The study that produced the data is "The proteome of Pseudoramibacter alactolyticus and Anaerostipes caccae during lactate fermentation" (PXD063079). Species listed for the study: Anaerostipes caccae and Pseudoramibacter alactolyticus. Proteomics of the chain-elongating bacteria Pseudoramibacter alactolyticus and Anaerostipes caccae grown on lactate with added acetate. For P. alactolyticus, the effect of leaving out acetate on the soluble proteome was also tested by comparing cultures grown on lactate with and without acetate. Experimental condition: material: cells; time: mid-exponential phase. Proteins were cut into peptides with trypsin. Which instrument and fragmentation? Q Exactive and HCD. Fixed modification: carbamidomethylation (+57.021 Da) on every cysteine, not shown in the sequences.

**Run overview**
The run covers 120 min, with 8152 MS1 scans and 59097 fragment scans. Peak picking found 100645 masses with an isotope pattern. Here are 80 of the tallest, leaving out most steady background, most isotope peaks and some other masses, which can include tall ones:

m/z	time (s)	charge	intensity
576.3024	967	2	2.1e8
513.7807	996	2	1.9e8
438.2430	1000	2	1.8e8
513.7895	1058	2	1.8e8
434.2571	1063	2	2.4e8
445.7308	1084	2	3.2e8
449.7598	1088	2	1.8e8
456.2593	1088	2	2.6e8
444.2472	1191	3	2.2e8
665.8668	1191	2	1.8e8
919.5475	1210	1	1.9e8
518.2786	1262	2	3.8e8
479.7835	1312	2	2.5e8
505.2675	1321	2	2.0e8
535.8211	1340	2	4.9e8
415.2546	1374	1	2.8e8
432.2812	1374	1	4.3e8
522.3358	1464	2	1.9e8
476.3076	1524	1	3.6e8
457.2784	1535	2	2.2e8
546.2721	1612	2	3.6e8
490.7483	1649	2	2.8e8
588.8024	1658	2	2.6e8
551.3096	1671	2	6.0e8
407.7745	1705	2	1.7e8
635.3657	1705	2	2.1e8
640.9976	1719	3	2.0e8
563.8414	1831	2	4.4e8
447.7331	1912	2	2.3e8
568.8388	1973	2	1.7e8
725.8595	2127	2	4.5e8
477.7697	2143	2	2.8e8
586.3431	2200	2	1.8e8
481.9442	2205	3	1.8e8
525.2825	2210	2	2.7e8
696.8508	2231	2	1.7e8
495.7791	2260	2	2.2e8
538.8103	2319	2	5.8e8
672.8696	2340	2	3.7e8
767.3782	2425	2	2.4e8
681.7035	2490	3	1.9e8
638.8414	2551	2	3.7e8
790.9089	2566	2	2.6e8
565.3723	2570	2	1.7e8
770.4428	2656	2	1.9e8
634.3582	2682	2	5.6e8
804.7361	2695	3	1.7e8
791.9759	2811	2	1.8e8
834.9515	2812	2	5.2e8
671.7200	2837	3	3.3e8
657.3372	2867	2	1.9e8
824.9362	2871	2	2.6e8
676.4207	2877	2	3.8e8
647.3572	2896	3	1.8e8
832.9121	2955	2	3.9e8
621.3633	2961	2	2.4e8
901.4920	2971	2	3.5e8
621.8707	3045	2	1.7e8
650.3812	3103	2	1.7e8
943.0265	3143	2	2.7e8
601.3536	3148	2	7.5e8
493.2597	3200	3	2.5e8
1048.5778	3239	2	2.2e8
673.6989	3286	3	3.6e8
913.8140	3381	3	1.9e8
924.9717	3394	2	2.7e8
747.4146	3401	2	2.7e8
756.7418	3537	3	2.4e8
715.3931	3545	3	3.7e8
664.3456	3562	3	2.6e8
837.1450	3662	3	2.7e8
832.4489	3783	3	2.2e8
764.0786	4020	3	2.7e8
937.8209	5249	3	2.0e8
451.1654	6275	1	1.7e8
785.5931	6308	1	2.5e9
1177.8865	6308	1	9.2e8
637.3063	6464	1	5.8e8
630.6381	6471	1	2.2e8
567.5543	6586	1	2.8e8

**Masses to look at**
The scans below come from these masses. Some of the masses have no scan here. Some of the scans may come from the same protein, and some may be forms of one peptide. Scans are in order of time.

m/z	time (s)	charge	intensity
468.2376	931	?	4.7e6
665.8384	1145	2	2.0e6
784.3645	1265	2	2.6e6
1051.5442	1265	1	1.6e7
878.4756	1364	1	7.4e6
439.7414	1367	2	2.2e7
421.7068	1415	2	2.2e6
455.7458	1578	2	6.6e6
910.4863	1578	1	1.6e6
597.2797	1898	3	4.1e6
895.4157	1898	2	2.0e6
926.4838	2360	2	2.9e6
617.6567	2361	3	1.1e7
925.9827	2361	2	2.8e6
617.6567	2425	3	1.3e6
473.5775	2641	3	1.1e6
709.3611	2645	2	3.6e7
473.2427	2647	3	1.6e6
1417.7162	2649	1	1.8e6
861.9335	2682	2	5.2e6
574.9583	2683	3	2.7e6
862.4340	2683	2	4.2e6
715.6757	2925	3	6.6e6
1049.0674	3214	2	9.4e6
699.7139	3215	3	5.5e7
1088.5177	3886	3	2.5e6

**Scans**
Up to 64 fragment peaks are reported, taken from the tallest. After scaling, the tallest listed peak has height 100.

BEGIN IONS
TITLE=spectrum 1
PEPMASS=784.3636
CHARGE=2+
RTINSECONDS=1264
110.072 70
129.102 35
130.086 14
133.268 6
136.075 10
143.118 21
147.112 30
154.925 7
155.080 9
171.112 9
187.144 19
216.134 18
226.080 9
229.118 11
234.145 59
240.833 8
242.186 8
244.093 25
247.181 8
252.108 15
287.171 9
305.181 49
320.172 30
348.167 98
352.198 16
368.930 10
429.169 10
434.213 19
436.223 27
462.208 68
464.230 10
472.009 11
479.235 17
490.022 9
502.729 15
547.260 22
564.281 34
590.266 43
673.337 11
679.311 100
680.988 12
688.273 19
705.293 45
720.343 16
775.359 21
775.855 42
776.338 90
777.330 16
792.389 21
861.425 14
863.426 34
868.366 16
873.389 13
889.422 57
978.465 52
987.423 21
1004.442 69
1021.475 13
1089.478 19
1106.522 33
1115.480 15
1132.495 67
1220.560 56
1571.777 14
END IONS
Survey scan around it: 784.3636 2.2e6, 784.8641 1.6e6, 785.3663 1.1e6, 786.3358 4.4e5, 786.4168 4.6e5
Likeliest peptide: [Gln->pyro-Glu]-QVHNQDAIDQMASK
Conf.: 99%
Protein: Phosphoglucomutase (ANACAC_02851, B0MH89, Anaerostipes caccae)
Fragment matches:
679.311,y6
348.167,b3
776.338,b7
110.072,imm. H
1004.442,b9
462.208,b4
1132.495,b10
234.145,y2
889.422,b8
1220.560,y11
978.465,y9
305.181,y3
705.293,b6
590.266,b5
775.855,parent-NH3++
129.102,y1-H2O
564.281,y5
863.426,y8
1106.522,y10
147.112,y1
320.172,a3
436.223,y4
244.093,int. QD
547.260,y5-NH3
775.359,parent-H2O++
987.423,b9-NH3
792.389,y7
434.213,a4
688.273,b6-NH3
1089.478,y10-NH3
216.134,y2-H2O
479.235,int. VHNQ
720.343,y13-NH3++
252.108,int. HN
1115.480,b10-NH3
502.729,b9++
130.086,y1-NH3
861.425,a8
229.118,int. ID
429.169,int. NQDA
287.171,y3-H2O

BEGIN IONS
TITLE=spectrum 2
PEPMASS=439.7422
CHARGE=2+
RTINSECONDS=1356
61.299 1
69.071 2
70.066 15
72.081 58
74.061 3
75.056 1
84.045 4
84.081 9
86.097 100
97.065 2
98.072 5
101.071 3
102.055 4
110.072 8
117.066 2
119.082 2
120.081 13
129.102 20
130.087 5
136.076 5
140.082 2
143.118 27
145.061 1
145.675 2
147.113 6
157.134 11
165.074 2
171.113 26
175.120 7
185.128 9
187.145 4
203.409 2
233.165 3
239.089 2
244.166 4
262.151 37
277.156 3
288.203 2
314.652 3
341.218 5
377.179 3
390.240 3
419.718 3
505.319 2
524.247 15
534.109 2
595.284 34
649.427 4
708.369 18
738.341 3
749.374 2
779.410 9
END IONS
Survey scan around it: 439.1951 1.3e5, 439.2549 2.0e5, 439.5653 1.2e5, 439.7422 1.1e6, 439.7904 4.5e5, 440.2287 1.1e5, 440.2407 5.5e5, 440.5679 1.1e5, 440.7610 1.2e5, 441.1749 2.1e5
Likeliest peptide: VAIAFDSR
Conf.: 99%
Protein: Phosphoglucomutase (ANACAC_02851, B0MH89, Anaerostipes caccae)
Fragment matches:
86.097,imm. L/I
72.081,imm. V
262.151,y2
595.284,y5
143.118,a2
171.113,b2
708.369,y6
524.247,y4
120.081,imm. F
157.134,int. AI-CO
779.410,y7
185.128,int. AI
175.120,y1
377.179,y3

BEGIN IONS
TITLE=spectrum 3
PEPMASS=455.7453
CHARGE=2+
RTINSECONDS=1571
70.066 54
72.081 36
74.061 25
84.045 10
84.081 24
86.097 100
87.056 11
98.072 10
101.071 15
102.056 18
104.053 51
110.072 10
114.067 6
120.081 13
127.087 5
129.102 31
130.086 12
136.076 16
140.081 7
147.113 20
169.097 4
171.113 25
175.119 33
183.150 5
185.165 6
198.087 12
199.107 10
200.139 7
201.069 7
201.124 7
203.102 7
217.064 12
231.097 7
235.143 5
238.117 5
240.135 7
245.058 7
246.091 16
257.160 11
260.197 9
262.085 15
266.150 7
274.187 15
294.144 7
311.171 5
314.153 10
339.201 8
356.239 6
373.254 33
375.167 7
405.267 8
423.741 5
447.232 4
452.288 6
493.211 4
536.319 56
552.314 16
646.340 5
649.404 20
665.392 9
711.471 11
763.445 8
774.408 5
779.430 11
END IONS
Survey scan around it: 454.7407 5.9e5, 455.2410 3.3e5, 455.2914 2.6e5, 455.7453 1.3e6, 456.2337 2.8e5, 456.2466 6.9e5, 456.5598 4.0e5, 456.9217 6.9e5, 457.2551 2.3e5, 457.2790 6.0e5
Likeliest peptide: M[Oxidation]NIYVVR
Conf.: 99%
Protein: Phosphoglucomutase (ANACAC_02851, B0MH89, Anaerostipes caccae)
Fragment matches:
86.097,imm. L/I
536.319,y4
104.053,imm. M
72.081,imm. V
175.119,y1
373.254,y3
649.404,y5
136.076,imm. Y
262.085,b2
274.187,y2
198.087,b2-CH4SO
257.160,y2-NH3
87.056,imm. N
763.445,y6
245.058,b2-NH3
375.167,b3
311.171,b3-CH4SO
447.232,parent-NH3++

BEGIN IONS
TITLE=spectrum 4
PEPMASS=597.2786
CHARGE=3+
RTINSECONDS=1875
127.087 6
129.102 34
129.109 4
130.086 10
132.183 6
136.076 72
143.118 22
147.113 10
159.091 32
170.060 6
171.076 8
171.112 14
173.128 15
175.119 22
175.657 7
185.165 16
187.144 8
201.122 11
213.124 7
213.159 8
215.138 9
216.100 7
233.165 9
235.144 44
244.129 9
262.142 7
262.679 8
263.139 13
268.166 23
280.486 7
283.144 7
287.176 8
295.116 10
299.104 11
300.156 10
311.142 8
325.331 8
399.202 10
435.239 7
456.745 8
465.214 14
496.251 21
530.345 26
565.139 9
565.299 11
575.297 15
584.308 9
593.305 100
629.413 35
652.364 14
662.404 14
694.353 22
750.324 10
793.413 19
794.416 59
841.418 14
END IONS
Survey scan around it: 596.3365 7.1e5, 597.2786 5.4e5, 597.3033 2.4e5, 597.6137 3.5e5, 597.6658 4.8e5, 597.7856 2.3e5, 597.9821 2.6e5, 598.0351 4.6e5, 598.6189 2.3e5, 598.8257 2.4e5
Likeliest peptide: VYWEDGAQFTPPHDK
Conf.: 99%
Protein: Phosphoglucomutase (ANACAC_02851, B0MH89, Anaerostipes caccae)
Fragment matches:
593.305,y5
136.076,imm. Y
235.144,a2
129.102,y1-H2O
159.091,imm. W
694.353,y6
496.251,y4
575.297,y5-H2O
841.418,y7
263.139,b2
147.113,y1
399.202,y3
130.086,y1-NH3
244.129,y2-H2O
262.142,y2

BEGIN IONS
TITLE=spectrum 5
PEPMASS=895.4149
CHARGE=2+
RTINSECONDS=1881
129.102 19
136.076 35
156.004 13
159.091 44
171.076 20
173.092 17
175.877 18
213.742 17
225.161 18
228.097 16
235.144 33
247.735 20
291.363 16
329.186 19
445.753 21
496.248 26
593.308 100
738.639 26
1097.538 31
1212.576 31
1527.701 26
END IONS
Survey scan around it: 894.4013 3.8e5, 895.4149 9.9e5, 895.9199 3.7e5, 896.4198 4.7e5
Likeliest peptide: VYWEDGAQFTPPHDK
Conf.: 90%
Protein: Phosphoglucomutase (ANACAC_02851, B0MH89, Anaerostipes caccae)
Fragment matches:
593.308,y5
159.091,imm. W
136.076,imm. Y
235.144,a2
1212.576,y11
1097.538,y10
1527.701,y13
496.248,y4
129.102,y1-H2O

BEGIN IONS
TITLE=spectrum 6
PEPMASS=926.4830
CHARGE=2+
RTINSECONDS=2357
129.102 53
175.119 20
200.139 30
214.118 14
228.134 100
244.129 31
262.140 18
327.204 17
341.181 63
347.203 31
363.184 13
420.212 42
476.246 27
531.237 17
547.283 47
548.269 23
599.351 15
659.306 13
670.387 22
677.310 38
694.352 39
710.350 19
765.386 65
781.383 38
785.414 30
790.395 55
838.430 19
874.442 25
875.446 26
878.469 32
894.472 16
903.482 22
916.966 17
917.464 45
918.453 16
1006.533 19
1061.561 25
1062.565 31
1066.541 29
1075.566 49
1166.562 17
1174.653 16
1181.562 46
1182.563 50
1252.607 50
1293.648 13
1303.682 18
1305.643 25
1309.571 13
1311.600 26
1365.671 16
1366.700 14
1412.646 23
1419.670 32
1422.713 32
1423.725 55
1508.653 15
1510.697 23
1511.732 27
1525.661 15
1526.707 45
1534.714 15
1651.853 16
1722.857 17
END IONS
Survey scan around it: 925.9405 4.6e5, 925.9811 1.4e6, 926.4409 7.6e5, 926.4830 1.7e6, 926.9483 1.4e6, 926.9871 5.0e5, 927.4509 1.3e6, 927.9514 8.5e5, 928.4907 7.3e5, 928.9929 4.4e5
Likeliest peptide: KATQGLADYILEQGTDK at M+1
Conf.: 99%
Protein: Phosphoglucomutase (ANACAC_02851, B0MH89, Anaerostipes caccae)
Fragment matches:
1423.725,y13 M+1
790.395,y7
129.102,y1-H2O
1182.563,y10 M+1
1252.607,y11
1181.562,y10
917.464,parent-NH3++
420.212,y4
677.310,y6
1422.713,y13
244.129,y2-H2O
1062.565,b10 M+1
785.414,b8
200.139,b2
1066.541,y9
1061.561,b10
548.269,y5
670.387,b7
903.482,y8
1303.682,b12
262.140,y2
531.237,y5-NH3
1722.857,y16
916.966,parent-H2O++
1174.653,b11
599.351,b6
363.184,y3
659.306,y6-H2O

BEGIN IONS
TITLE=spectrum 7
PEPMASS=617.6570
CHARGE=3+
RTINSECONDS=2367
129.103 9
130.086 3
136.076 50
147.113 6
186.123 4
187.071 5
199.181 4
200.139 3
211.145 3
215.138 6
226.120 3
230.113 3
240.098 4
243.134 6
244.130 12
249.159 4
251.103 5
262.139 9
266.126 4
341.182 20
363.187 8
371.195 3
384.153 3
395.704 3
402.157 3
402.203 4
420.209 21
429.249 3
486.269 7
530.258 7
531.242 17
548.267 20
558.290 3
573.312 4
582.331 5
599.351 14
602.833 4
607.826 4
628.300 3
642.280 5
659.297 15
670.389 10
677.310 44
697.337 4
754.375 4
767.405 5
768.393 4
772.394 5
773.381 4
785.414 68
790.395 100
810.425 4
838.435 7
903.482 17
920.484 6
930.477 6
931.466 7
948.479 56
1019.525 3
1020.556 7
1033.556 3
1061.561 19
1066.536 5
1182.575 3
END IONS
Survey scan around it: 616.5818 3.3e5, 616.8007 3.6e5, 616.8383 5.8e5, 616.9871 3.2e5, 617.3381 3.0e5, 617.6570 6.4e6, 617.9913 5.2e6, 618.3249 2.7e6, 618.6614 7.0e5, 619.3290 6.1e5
Likeliest peptide: KATQGLADYILEQGTDK
Conf.: 99%
Protein: Phosphoglucomutase (ANACAC_02851, B0MH89, Anaerostipes caccae)
Fragment matches:
790.395,y7
785.414,b8
948.479,b9
136.076,imm. Y
677.310,y6
420.209,y4
548.267,y5
1061.561,b10
531.242,y5-NH3
903.482,y8
659.297,y6-H2O
599.351,b6
244.130,y2-H2O
670.389,b7
129.103,y1-H2O
262.139,y2
363.187,y3
486.269,b5
530.258,y5-H2O
243.134,int. LE
930.477,b9-H2O
147.113,y1
215.138,int. LE-CO
920.484,a9
767.405,b8-H2O
1066.536,y9
187.071,int. AD
402.203,y4-H2O
266.126,y5-NH3++
768.393,b8-NH3
130.086,y1-NH3
395.704,y7++
429.249,b4
200.139,b2
371.195,int. LEQ
230.113,int. TQ

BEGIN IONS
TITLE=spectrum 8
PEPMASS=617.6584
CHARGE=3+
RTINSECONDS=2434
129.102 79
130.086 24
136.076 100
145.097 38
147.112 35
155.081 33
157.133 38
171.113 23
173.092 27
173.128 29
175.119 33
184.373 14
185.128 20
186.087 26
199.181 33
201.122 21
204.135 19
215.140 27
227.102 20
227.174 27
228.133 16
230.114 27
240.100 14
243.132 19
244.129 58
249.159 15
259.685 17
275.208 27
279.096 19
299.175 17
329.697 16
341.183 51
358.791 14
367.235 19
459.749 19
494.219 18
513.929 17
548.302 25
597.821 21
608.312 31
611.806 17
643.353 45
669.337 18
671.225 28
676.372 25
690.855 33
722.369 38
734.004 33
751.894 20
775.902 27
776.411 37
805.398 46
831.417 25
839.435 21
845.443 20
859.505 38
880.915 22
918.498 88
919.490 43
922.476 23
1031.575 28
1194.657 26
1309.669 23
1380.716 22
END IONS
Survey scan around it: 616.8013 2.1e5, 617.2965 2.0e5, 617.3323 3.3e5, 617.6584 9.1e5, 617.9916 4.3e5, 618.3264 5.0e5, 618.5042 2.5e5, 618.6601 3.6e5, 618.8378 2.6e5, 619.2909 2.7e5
Likeliest peptide: ATQGLADYILEQGTDKK
Conf.: 99%
Protein: Phosphoglucomutase (ANACAC_02851, B0MH89, Anaerostipes caccae)
Fragment matches:
136.076,imm. Y
918.498,y8
129.102,y1-H2O
805.398,y7
145.097,a2
147.112,y1
155.081,b2-H2O
690.855,y12++
1031.575,y9
275.208,y2
173.092,b2
775.902,y14++
1194.657,y10
831.417,y15-NH3++
676.372,y6
548.302,y5
130.086,y1-NH3
1309.669,y11
1380.716,y12
597.821,y10++
459.749,y8++

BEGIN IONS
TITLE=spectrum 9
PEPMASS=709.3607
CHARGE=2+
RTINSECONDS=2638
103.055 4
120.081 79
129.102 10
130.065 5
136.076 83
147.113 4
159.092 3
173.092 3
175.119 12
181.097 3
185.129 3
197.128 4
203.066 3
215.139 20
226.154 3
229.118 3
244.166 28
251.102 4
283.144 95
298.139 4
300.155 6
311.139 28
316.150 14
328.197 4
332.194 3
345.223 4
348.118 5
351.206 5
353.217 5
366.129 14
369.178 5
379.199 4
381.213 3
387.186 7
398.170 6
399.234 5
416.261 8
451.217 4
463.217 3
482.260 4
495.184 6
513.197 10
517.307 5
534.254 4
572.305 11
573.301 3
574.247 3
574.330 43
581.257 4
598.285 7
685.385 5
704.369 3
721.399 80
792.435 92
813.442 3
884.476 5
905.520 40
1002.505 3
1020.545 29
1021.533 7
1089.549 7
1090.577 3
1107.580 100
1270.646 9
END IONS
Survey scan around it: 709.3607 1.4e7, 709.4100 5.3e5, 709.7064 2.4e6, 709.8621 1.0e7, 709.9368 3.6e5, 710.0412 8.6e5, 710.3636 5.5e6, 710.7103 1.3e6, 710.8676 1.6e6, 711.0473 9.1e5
Likeliest peptide: FYSDLAFGTAGLR
Conf.: 99%
Protein: Phosphoglucomutase (ANACAC_02851, B0MH89, Anaerostipes caccae)
Fragment matches:
1107.580,y11
283.144,a2
792.435,y8
136.076,imm. Y
721.399,y7
120.081,imm. F
574.330,y6
905.520,y9
1020.545,y10
311.139,b2
366.129,int. YSD
316.150,int. SDL
175.119,y1
513.197,b4
1270.646,y12
416.261,y4
387.186,int. SDLA
398.170,b3
300.155,int. DLA
495.184,b4-H2O
517.307,y5
348.118,int. YSD-H2O
399.234,y4-NH3
251.102,int. YS
328.197,y3-NH3
345.223,y3
298.139,int. SDL-H2O
704.369,y7-NH3
203.066,int. SD
332.194,int. LAF
229.118,int. DL
185.129,int. LA
173.092,int. TA

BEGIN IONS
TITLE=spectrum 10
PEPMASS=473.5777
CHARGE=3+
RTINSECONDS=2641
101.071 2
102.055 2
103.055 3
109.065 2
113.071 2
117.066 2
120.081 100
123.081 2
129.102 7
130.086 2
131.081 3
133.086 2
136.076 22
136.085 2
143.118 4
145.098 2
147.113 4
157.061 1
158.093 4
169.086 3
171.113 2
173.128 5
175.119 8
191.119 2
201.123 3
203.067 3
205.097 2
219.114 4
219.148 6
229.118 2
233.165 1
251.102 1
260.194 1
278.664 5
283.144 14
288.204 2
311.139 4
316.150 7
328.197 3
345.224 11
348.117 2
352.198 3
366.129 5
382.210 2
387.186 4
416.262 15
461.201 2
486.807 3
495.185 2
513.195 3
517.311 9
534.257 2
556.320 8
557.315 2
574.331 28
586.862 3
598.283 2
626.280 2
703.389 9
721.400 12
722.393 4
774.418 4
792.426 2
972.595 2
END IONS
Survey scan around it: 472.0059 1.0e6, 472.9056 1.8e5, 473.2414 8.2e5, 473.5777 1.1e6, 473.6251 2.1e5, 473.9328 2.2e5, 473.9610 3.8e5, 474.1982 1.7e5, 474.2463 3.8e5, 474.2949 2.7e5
Likeliest peptide: FYSDLAFGTAGLR at M+1
Conf.: 99%
Protein: Phosphoglucomutase (ANACAC_02851, B0MH89, Anaerostipes caccae)
Fragment matches:
120.081,imm. F
574.331,y6
136.076,imm. Y
416.262,y4
283.144,a2
721.400,y7
345.224,y3
517.311,y5
703.389,y7-H2O
556.320,y6-H2O
175.119,y1
316.150,int. SDL
278.664,y6-H2O++
366.129,int. YSD
311.139,b2
387.186,int. SDLA
158.093,y1-NH3
774.418,y8-H2O
219.114,int. AF
143.118,int. GL-CO
513.195,b4
328.197,y3-NH3
203.067,int. SD
201.123,int. DL-CO
352.198,y7-H2O++
495.185,b4-H2O
171.113,int. GL
205.097,int. FG
191.119,int. AF-CO
626.280,b5
229.118,int. DL
288.204,y2
348.117,int. YSD-H2O
251.102,int. YS

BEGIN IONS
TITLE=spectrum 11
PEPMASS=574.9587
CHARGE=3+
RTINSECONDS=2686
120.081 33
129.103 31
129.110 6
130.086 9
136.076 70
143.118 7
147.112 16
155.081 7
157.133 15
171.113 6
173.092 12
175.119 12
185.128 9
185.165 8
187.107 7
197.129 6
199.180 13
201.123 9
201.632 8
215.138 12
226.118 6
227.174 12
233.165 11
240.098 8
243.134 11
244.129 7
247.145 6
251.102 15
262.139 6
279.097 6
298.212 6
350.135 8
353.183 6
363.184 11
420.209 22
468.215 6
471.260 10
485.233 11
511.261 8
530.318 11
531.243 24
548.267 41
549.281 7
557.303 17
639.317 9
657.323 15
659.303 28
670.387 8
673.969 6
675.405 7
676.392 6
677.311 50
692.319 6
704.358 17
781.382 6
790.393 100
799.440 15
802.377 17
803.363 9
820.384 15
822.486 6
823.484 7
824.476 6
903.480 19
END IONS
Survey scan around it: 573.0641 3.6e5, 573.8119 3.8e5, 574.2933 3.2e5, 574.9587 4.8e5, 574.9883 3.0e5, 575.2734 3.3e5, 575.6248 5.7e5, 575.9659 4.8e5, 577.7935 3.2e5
Against scan 7, the neutral mass is about 128.09 Da lighter. Shared peaks include that scan's y1, y2, y3, y4, y5, y6, y7 and y8. Moved by the same mass: scan 7's b6 to 471.260 (b5 here), b8 to 657.323 (b7 here), b9 to 820.384 (b8 here).
Likeliest peptide: ATQGLADYILEQGTDK
Conf.: 99%
Protein: Phosphoglucomutase (ANACAC_02851, B0MH89, Anaerostipes caccae)
Fragment matches:
790.393,y7
136.076,imm. Y
677.311,y6
548.267,y5
129.103,y1-H2O
659.303,y6-H2O
531.243,y5-NH3
420.209,y4
903.480,y8
802.377,b8-H2O
147.112,y1
820.384,b8
251.102,int. DY-CO
157.133,int. LA-CO
657.323,b7
199.180,int. IL-CO
215.138,int. LE-CO
173.092,b2
227.174,int. IL
243.134,int. LE
363.184,y3
471.260,b5
639.317,b7-H2O
130.086,y1-NH3
803.363,b8-NH3
185.128,int. LA
350.135,int. ADY
143.118,int. GL-CO
244.129,y2-H2O
155.081,b2-H2O
262.139,y2
279.097,int. DY
171.113,int. GL

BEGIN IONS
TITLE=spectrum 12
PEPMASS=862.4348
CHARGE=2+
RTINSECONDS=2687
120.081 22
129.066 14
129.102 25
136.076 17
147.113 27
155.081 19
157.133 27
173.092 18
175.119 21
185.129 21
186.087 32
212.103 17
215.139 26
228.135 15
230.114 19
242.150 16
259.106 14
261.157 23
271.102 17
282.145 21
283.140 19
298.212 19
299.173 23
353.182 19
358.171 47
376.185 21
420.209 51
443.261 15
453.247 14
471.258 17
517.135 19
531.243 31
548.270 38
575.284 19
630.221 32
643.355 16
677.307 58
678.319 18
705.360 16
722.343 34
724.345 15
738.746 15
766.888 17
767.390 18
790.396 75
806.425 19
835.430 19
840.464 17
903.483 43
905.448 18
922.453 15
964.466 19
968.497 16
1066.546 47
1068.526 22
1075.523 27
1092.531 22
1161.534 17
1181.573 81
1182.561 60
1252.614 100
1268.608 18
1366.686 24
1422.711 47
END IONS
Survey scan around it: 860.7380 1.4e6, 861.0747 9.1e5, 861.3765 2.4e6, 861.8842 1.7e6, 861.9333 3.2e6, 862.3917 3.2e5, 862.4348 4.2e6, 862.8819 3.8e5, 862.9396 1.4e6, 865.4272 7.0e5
Likeliest peptide: ATQGLADYILEQGTDK at M+1
Conf.: 99%
Protein: Phosphoglucomutase (ANACAC_02851, B0MH89, Anaerostipes caccae)
Fragment matches:
1252.614,y11
1181.573,y10
790.396,y7
677.307,y6
420.209,y4
1422.711,y13
358.171,b4
1066.546,y9
903.483,y8
548.270,y5
186.087,int. QG
531.243,y5-NH3
147.113,y1
157.133,int. LA-CO
129.102,y1-H2O
299.173,int. QGL
185.129,int. LA
230.114,int. TQ
155.081,b2-H2O
283.140,b3-H2O
767.390,y14-H2O++ M+1
173.092,b2
136.076,imm. Y
212.103,int. TQ-H2O
471.258,b5
766.888,y14-H2O++
242.150,int. GLA
443.261,a5
453.247,b5-H2O

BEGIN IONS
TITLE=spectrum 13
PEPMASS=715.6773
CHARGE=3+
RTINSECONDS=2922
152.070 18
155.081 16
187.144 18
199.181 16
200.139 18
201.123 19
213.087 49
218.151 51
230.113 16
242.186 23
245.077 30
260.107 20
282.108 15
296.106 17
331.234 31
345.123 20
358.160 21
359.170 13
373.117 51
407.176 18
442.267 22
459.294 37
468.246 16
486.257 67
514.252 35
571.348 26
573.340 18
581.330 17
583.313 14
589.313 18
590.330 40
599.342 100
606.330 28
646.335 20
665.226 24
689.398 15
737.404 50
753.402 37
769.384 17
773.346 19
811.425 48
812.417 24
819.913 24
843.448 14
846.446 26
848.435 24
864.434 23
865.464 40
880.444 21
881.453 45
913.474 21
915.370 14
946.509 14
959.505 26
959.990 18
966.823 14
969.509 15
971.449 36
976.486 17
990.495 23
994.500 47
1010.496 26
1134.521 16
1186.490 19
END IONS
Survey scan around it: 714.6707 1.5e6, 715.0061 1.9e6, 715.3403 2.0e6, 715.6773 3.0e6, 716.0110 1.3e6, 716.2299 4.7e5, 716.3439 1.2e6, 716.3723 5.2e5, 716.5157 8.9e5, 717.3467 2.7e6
Likeliest peptide: LKEDLPDCYEQFM[Oxidation]QIAK at M+1
Conf.: 90%
Protein: Pyruvate, phosphate dikinase (ppdK, B0MAG9, Anaerostipes caccae)
Fragment matches:
599.342,b5
486.257,b4
218.151,y2
373.117,int. PDC
213.087,int. PD
811.425,b7
881.453,y7
753.402,y6
459.294,y4
971.449,b8
331.234,y3
245.077,int. ED
606.330,y5
1010.496,y8
571.348,a5
665.226,int. PDCYE
242.186,b2
864.434,y7-NH3
442.267,y4-NH3
358.160,int. EDL
201.123,y2-NH3
773.346,y12++
200.139,y2-H2O
589.313,y5-NH3
581.330,b5-H2O
1134.521,b9
468.246,b4-H2O
689.398,y6-CH4SO

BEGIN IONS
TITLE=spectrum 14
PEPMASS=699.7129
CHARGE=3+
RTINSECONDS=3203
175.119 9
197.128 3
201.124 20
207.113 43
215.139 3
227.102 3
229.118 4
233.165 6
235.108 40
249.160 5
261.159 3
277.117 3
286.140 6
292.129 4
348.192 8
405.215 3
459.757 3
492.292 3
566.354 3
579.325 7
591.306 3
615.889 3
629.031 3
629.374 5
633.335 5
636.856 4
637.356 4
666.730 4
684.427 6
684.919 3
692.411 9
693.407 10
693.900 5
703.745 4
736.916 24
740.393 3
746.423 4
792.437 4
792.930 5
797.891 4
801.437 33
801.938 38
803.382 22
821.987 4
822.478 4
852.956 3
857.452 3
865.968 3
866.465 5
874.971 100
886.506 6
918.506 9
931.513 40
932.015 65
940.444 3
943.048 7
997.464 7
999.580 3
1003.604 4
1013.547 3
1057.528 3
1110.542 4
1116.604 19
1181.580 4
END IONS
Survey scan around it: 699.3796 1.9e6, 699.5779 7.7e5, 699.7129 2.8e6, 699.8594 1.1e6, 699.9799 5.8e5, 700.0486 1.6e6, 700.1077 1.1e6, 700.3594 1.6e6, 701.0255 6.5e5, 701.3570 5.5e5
Likeliest peptide: AYIFESLRPTPELSFAVR at M+1
Conf.: 99%
Protein: Phosphoglucomutase (ANACAC_02851, B0MH89, Anaerostipes caccae)
Fragment matches:
874.971,y15++
932.015,y16++ M+1
207.113,a2
931.513,y16++
235.108,b2
801.938,y14++ M+1
801.437,y14++
736.916,y13++
201.124,int. SL
1116.604,y10
918.506,y8
692.411,y6
175.119,y1
348.192,b3
579.325,y5
233.165,int. IF-CO
792.930,y14-NH3++
866.465,y15-NH3++
792.437,y14-H2O++
637.356,y11++ M+1
636.856,y11++
865.968,y15-H2O++
261.159,int. IF
277.117,int. FE
492.292,y4
405.215,int. SFAV
459.757,y8++
227.102,int. PE

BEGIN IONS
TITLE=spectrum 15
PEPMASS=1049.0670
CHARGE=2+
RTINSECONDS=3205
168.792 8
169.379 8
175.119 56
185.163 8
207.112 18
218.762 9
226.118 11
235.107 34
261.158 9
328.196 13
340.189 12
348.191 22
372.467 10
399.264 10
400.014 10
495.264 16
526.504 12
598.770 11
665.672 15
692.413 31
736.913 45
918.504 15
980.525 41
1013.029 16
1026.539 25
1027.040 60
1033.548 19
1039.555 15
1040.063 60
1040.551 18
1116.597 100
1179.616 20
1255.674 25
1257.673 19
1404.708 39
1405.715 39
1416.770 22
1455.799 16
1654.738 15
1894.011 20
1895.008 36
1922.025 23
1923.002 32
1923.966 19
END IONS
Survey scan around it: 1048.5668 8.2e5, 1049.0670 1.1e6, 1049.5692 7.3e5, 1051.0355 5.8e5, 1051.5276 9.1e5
Likeliest peptide: AYIFESLRPTPELSFAVR at M+1
Conf.: 99%
Protein: Phosphoglucomutase (ANACAC_02851, B0MH89, Anaerostipes caccae)
Fragment matches:
1116.597,y10
1040.063,parent-NH3++
175.119,y1
736.913,y13++
980.525,b8
1405.715,b12 M+1
1404.708,b12
1895.008,a17 M+1
235.107,b2
692.413,y6
1255.674,y11-NH3
1922.025,b17
348.191,b3
1894.011,a17
1257.673,b11-H2O
207.112,a2
1455.799,y13-NH3
495.264,b4
1013.029,y17++
918.504,y8
1039.555,parent-H2O++
328.196,y3-NH3
340.189,int. PEL
261.158,int. IF

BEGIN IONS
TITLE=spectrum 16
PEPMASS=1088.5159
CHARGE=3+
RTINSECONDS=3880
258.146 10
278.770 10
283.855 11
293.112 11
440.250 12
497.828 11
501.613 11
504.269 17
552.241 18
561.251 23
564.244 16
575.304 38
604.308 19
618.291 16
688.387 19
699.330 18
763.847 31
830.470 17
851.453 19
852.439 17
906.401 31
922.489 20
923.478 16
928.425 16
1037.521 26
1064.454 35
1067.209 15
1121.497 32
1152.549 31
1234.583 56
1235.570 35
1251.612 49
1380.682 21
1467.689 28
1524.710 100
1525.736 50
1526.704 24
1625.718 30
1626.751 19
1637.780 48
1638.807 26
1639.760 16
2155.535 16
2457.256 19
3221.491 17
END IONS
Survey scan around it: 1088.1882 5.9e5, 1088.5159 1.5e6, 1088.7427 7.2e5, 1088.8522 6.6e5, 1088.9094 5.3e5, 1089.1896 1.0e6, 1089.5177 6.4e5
Likeliest peptide: TM[Oxidation]SREDAVSAGLYEVIGSEVDDAYIAEVEK at M+1
Conf.: 99%
Protein: Phosphoglucomutase (ANACAC_02851, B0MH89, Anaerostipes caccae)
Fragment matches:
1524.710,y14
1234.583,b12
1251.612,y11
1637.780,y15
575.304,y5
1064.454,b10
1121.497,b11
906.401,b8
763.847,b14++
1152.549,y10
1467.689,y13
1037.521,y9
1526.704,b14
561.251,b11++
922.489,y8
851.453,y7
688.387,y6
552.241,b11-H2O++
699.330,b13++
504.269,y4
293.112,int. YE
258.146,y2-H2O

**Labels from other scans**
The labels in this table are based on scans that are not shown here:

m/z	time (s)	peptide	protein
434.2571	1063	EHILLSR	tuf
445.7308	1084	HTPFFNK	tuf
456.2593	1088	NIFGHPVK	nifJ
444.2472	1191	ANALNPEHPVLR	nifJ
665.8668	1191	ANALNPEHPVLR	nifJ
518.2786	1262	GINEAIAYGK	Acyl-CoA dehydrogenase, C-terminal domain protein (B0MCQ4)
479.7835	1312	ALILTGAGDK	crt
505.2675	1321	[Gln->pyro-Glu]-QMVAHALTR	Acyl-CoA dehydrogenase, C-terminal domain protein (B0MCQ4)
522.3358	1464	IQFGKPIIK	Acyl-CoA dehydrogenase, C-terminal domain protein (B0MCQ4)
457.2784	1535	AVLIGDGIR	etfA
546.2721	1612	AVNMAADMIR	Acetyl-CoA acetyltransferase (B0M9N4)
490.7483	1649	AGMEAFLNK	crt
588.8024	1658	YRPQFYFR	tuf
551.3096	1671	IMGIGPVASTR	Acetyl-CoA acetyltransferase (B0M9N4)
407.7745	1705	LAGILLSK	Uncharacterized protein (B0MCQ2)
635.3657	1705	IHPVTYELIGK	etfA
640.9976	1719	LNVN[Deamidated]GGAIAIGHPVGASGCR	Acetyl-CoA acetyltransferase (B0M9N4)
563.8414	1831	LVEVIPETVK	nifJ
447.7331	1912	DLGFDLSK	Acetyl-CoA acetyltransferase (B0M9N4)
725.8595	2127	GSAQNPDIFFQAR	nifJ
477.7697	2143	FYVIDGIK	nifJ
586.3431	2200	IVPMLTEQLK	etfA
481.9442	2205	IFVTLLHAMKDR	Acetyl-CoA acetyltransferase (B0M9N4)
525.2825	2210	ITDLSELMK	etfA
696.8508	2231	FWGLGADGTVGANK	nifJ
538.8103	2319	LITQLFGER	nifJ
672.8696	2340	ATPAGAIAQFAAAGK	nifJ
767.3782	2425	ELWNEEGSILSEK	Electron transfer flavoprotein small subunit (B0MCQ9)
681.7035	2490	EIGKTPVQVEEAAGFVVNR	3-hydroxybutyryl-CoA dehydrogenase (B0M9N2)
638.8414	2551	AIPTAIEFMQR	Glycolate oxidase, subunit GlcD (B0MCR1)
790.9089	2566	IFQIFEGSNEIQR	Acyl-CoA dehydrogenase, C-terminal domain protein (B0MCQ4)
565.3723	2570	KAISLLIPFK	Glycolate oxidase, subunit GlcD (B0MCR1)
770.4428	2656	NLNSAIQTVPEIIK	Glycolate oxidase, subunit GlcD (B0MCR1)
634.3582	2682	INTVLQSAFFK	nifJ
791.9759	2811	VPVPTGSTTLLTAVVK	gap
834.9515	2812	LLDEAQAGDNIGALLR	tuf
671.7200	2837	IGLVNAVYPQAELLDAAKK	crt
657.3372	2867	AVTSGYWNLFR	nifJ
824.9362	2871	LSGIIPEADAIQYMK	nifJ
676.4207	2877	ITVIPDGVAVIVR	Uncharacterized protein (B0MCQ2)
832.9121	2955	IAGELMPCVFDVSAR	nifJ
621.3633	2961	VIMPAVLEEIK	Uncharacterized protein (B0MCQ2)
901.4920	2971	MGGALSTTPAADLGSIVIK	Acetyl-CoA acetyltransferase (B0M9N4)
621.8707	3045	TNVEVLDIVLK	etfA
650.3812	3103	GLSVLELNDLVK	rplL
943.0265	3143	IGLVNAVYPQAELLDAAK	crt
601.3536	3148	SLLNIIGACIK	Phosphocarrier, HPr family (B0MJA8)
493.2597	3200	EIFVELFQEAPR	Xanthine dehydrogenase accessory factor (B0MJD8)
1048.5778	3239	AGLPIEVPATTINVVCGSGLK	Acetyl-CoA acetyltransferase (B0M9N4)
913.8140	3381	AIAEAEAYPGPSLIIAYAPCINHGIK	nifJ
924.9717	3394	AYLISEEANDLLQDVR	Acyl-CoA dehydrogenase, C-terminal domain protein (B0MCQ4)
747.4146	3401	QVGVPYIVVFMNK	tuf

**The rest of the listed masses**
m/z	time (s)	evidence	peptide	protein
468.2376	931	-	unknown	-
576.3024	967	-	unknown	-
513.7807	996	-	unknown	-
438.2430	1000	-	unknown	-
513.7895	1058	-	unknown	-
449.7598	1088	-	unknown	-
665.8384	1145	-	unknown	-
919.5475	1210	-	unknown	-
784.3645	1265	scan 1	[Gln->pyro-Glu]-QVHNQDAIDQMASK	Phosphoglucomutase (B0MH89)
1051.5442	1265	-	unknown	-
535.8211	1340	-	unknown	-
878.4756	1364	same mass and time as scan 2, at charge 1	VAIAFDSR	Phosphoglucomutase (B0MH89)
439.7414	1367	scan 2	VAIAFDSR	Phosphoglucomutase (B0MH89)
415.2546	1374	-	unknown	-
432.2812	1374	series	probably a PEG-type polymer or detergent, one of a series with steps of C2H4O	-
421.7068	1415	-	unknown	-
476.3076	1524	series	probably a PEG-type polymer or detergent, one of a series with steps of C2H4O	-
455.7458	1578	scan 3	M[Oxidation]NIYVVR	Phosphoglucomutase (B0MH89)
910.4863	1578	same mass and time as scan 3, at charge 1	M[Oxidation]NIYVVR	Phosphoglucomutase (B0MH89)
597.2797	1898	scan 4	VYWEDGAQFTPPHDK	Phosphoglucomutase (B0MH89)
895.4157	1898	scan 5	VYWEDGAQFTPPHDK	Phosphoglucomutase (B0MH89)
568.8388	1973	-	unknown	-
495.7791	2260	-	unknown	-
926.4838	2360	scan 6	KATQGLADYILEQGTDK at M+1	Phosphoglucomutase (B0MH89)
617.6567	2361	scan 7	KATQGLADYILEQGTDK	Phosphoglucomutase (B0MH89)
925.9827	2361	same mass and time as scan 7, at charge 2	KATQGLADYILEQGTDK	Phosphoglucomutase (B0MH89)
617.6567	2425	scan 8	ATQGLADYILEQGTDKK	Phosphoglucomutase (B0MH89)
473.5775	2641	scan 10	FYSDLAFGTAGLR at M+1	Phosphoglucomutase (B0MH89)
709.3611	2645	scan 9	FYSDLAFGTAGLR	Phosphoglucomutase (B0MH89)
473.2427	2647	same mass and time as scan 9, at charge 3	FYSDLAFGTAGLR	Phosphoglucomutase (B0MH89)
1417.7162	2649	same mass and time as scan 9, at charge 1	FYSDLAFGTAGLR	Phosphoglucomutase (B0MH89)
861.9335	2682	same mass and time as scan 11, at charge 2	ATQGLADYILEQGTDK	Phosphoglucomutase (B0MH89)
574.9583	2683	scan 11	ATQGLADYILEQGTDK	Phosphoglucomutase (B0MH89)
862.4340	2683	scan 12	ATQGLADYILEQGTDK at M+1	Phosphoglucomutase (B0MH89)
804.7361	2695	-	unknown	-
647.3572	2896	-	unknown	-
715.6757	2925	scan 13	LKEDLPDCYEQFM[Oxidation]QIAK at M+1	ppdK
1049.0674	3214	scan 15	AYIFESLRPTPELSFAVR at M+1	Phosphoglucomutase (B0MH89)
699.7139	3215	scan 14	AYIFESLRPTPELSFAVR at M+1	Phosphoglucomutase (B0MH89)
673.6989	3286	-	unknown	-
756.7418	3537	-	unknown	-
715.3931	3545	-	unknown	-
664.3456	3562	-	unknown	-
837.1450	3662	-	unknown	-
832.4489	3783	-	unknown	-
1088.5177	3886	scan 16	TM[Oxidation]SREDAVSAGLYEVIGSEVDDAYIAEVEK at M+1	Phosphoglucomutase (B0MH89)
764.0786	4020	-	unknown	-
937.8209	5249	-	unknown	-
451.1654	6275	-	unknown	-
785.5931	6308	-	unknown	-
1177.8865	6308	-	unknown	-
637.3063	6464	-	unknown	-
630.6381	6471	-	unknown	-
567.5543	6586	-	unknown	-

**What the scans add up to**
- Scans 1, 2, 3, 4, 5, 6, 7, 8, 9, 10, 11, 12, 14, 15 and 16: 10 peptides of Phosphoglucomutase (ANACAC_02851, B0MH89, Anaerostipes caccae). These scans cover residues 38-50, 60-84, 86-93, 114-131, 155-169 and 186-229 of its 574 residues.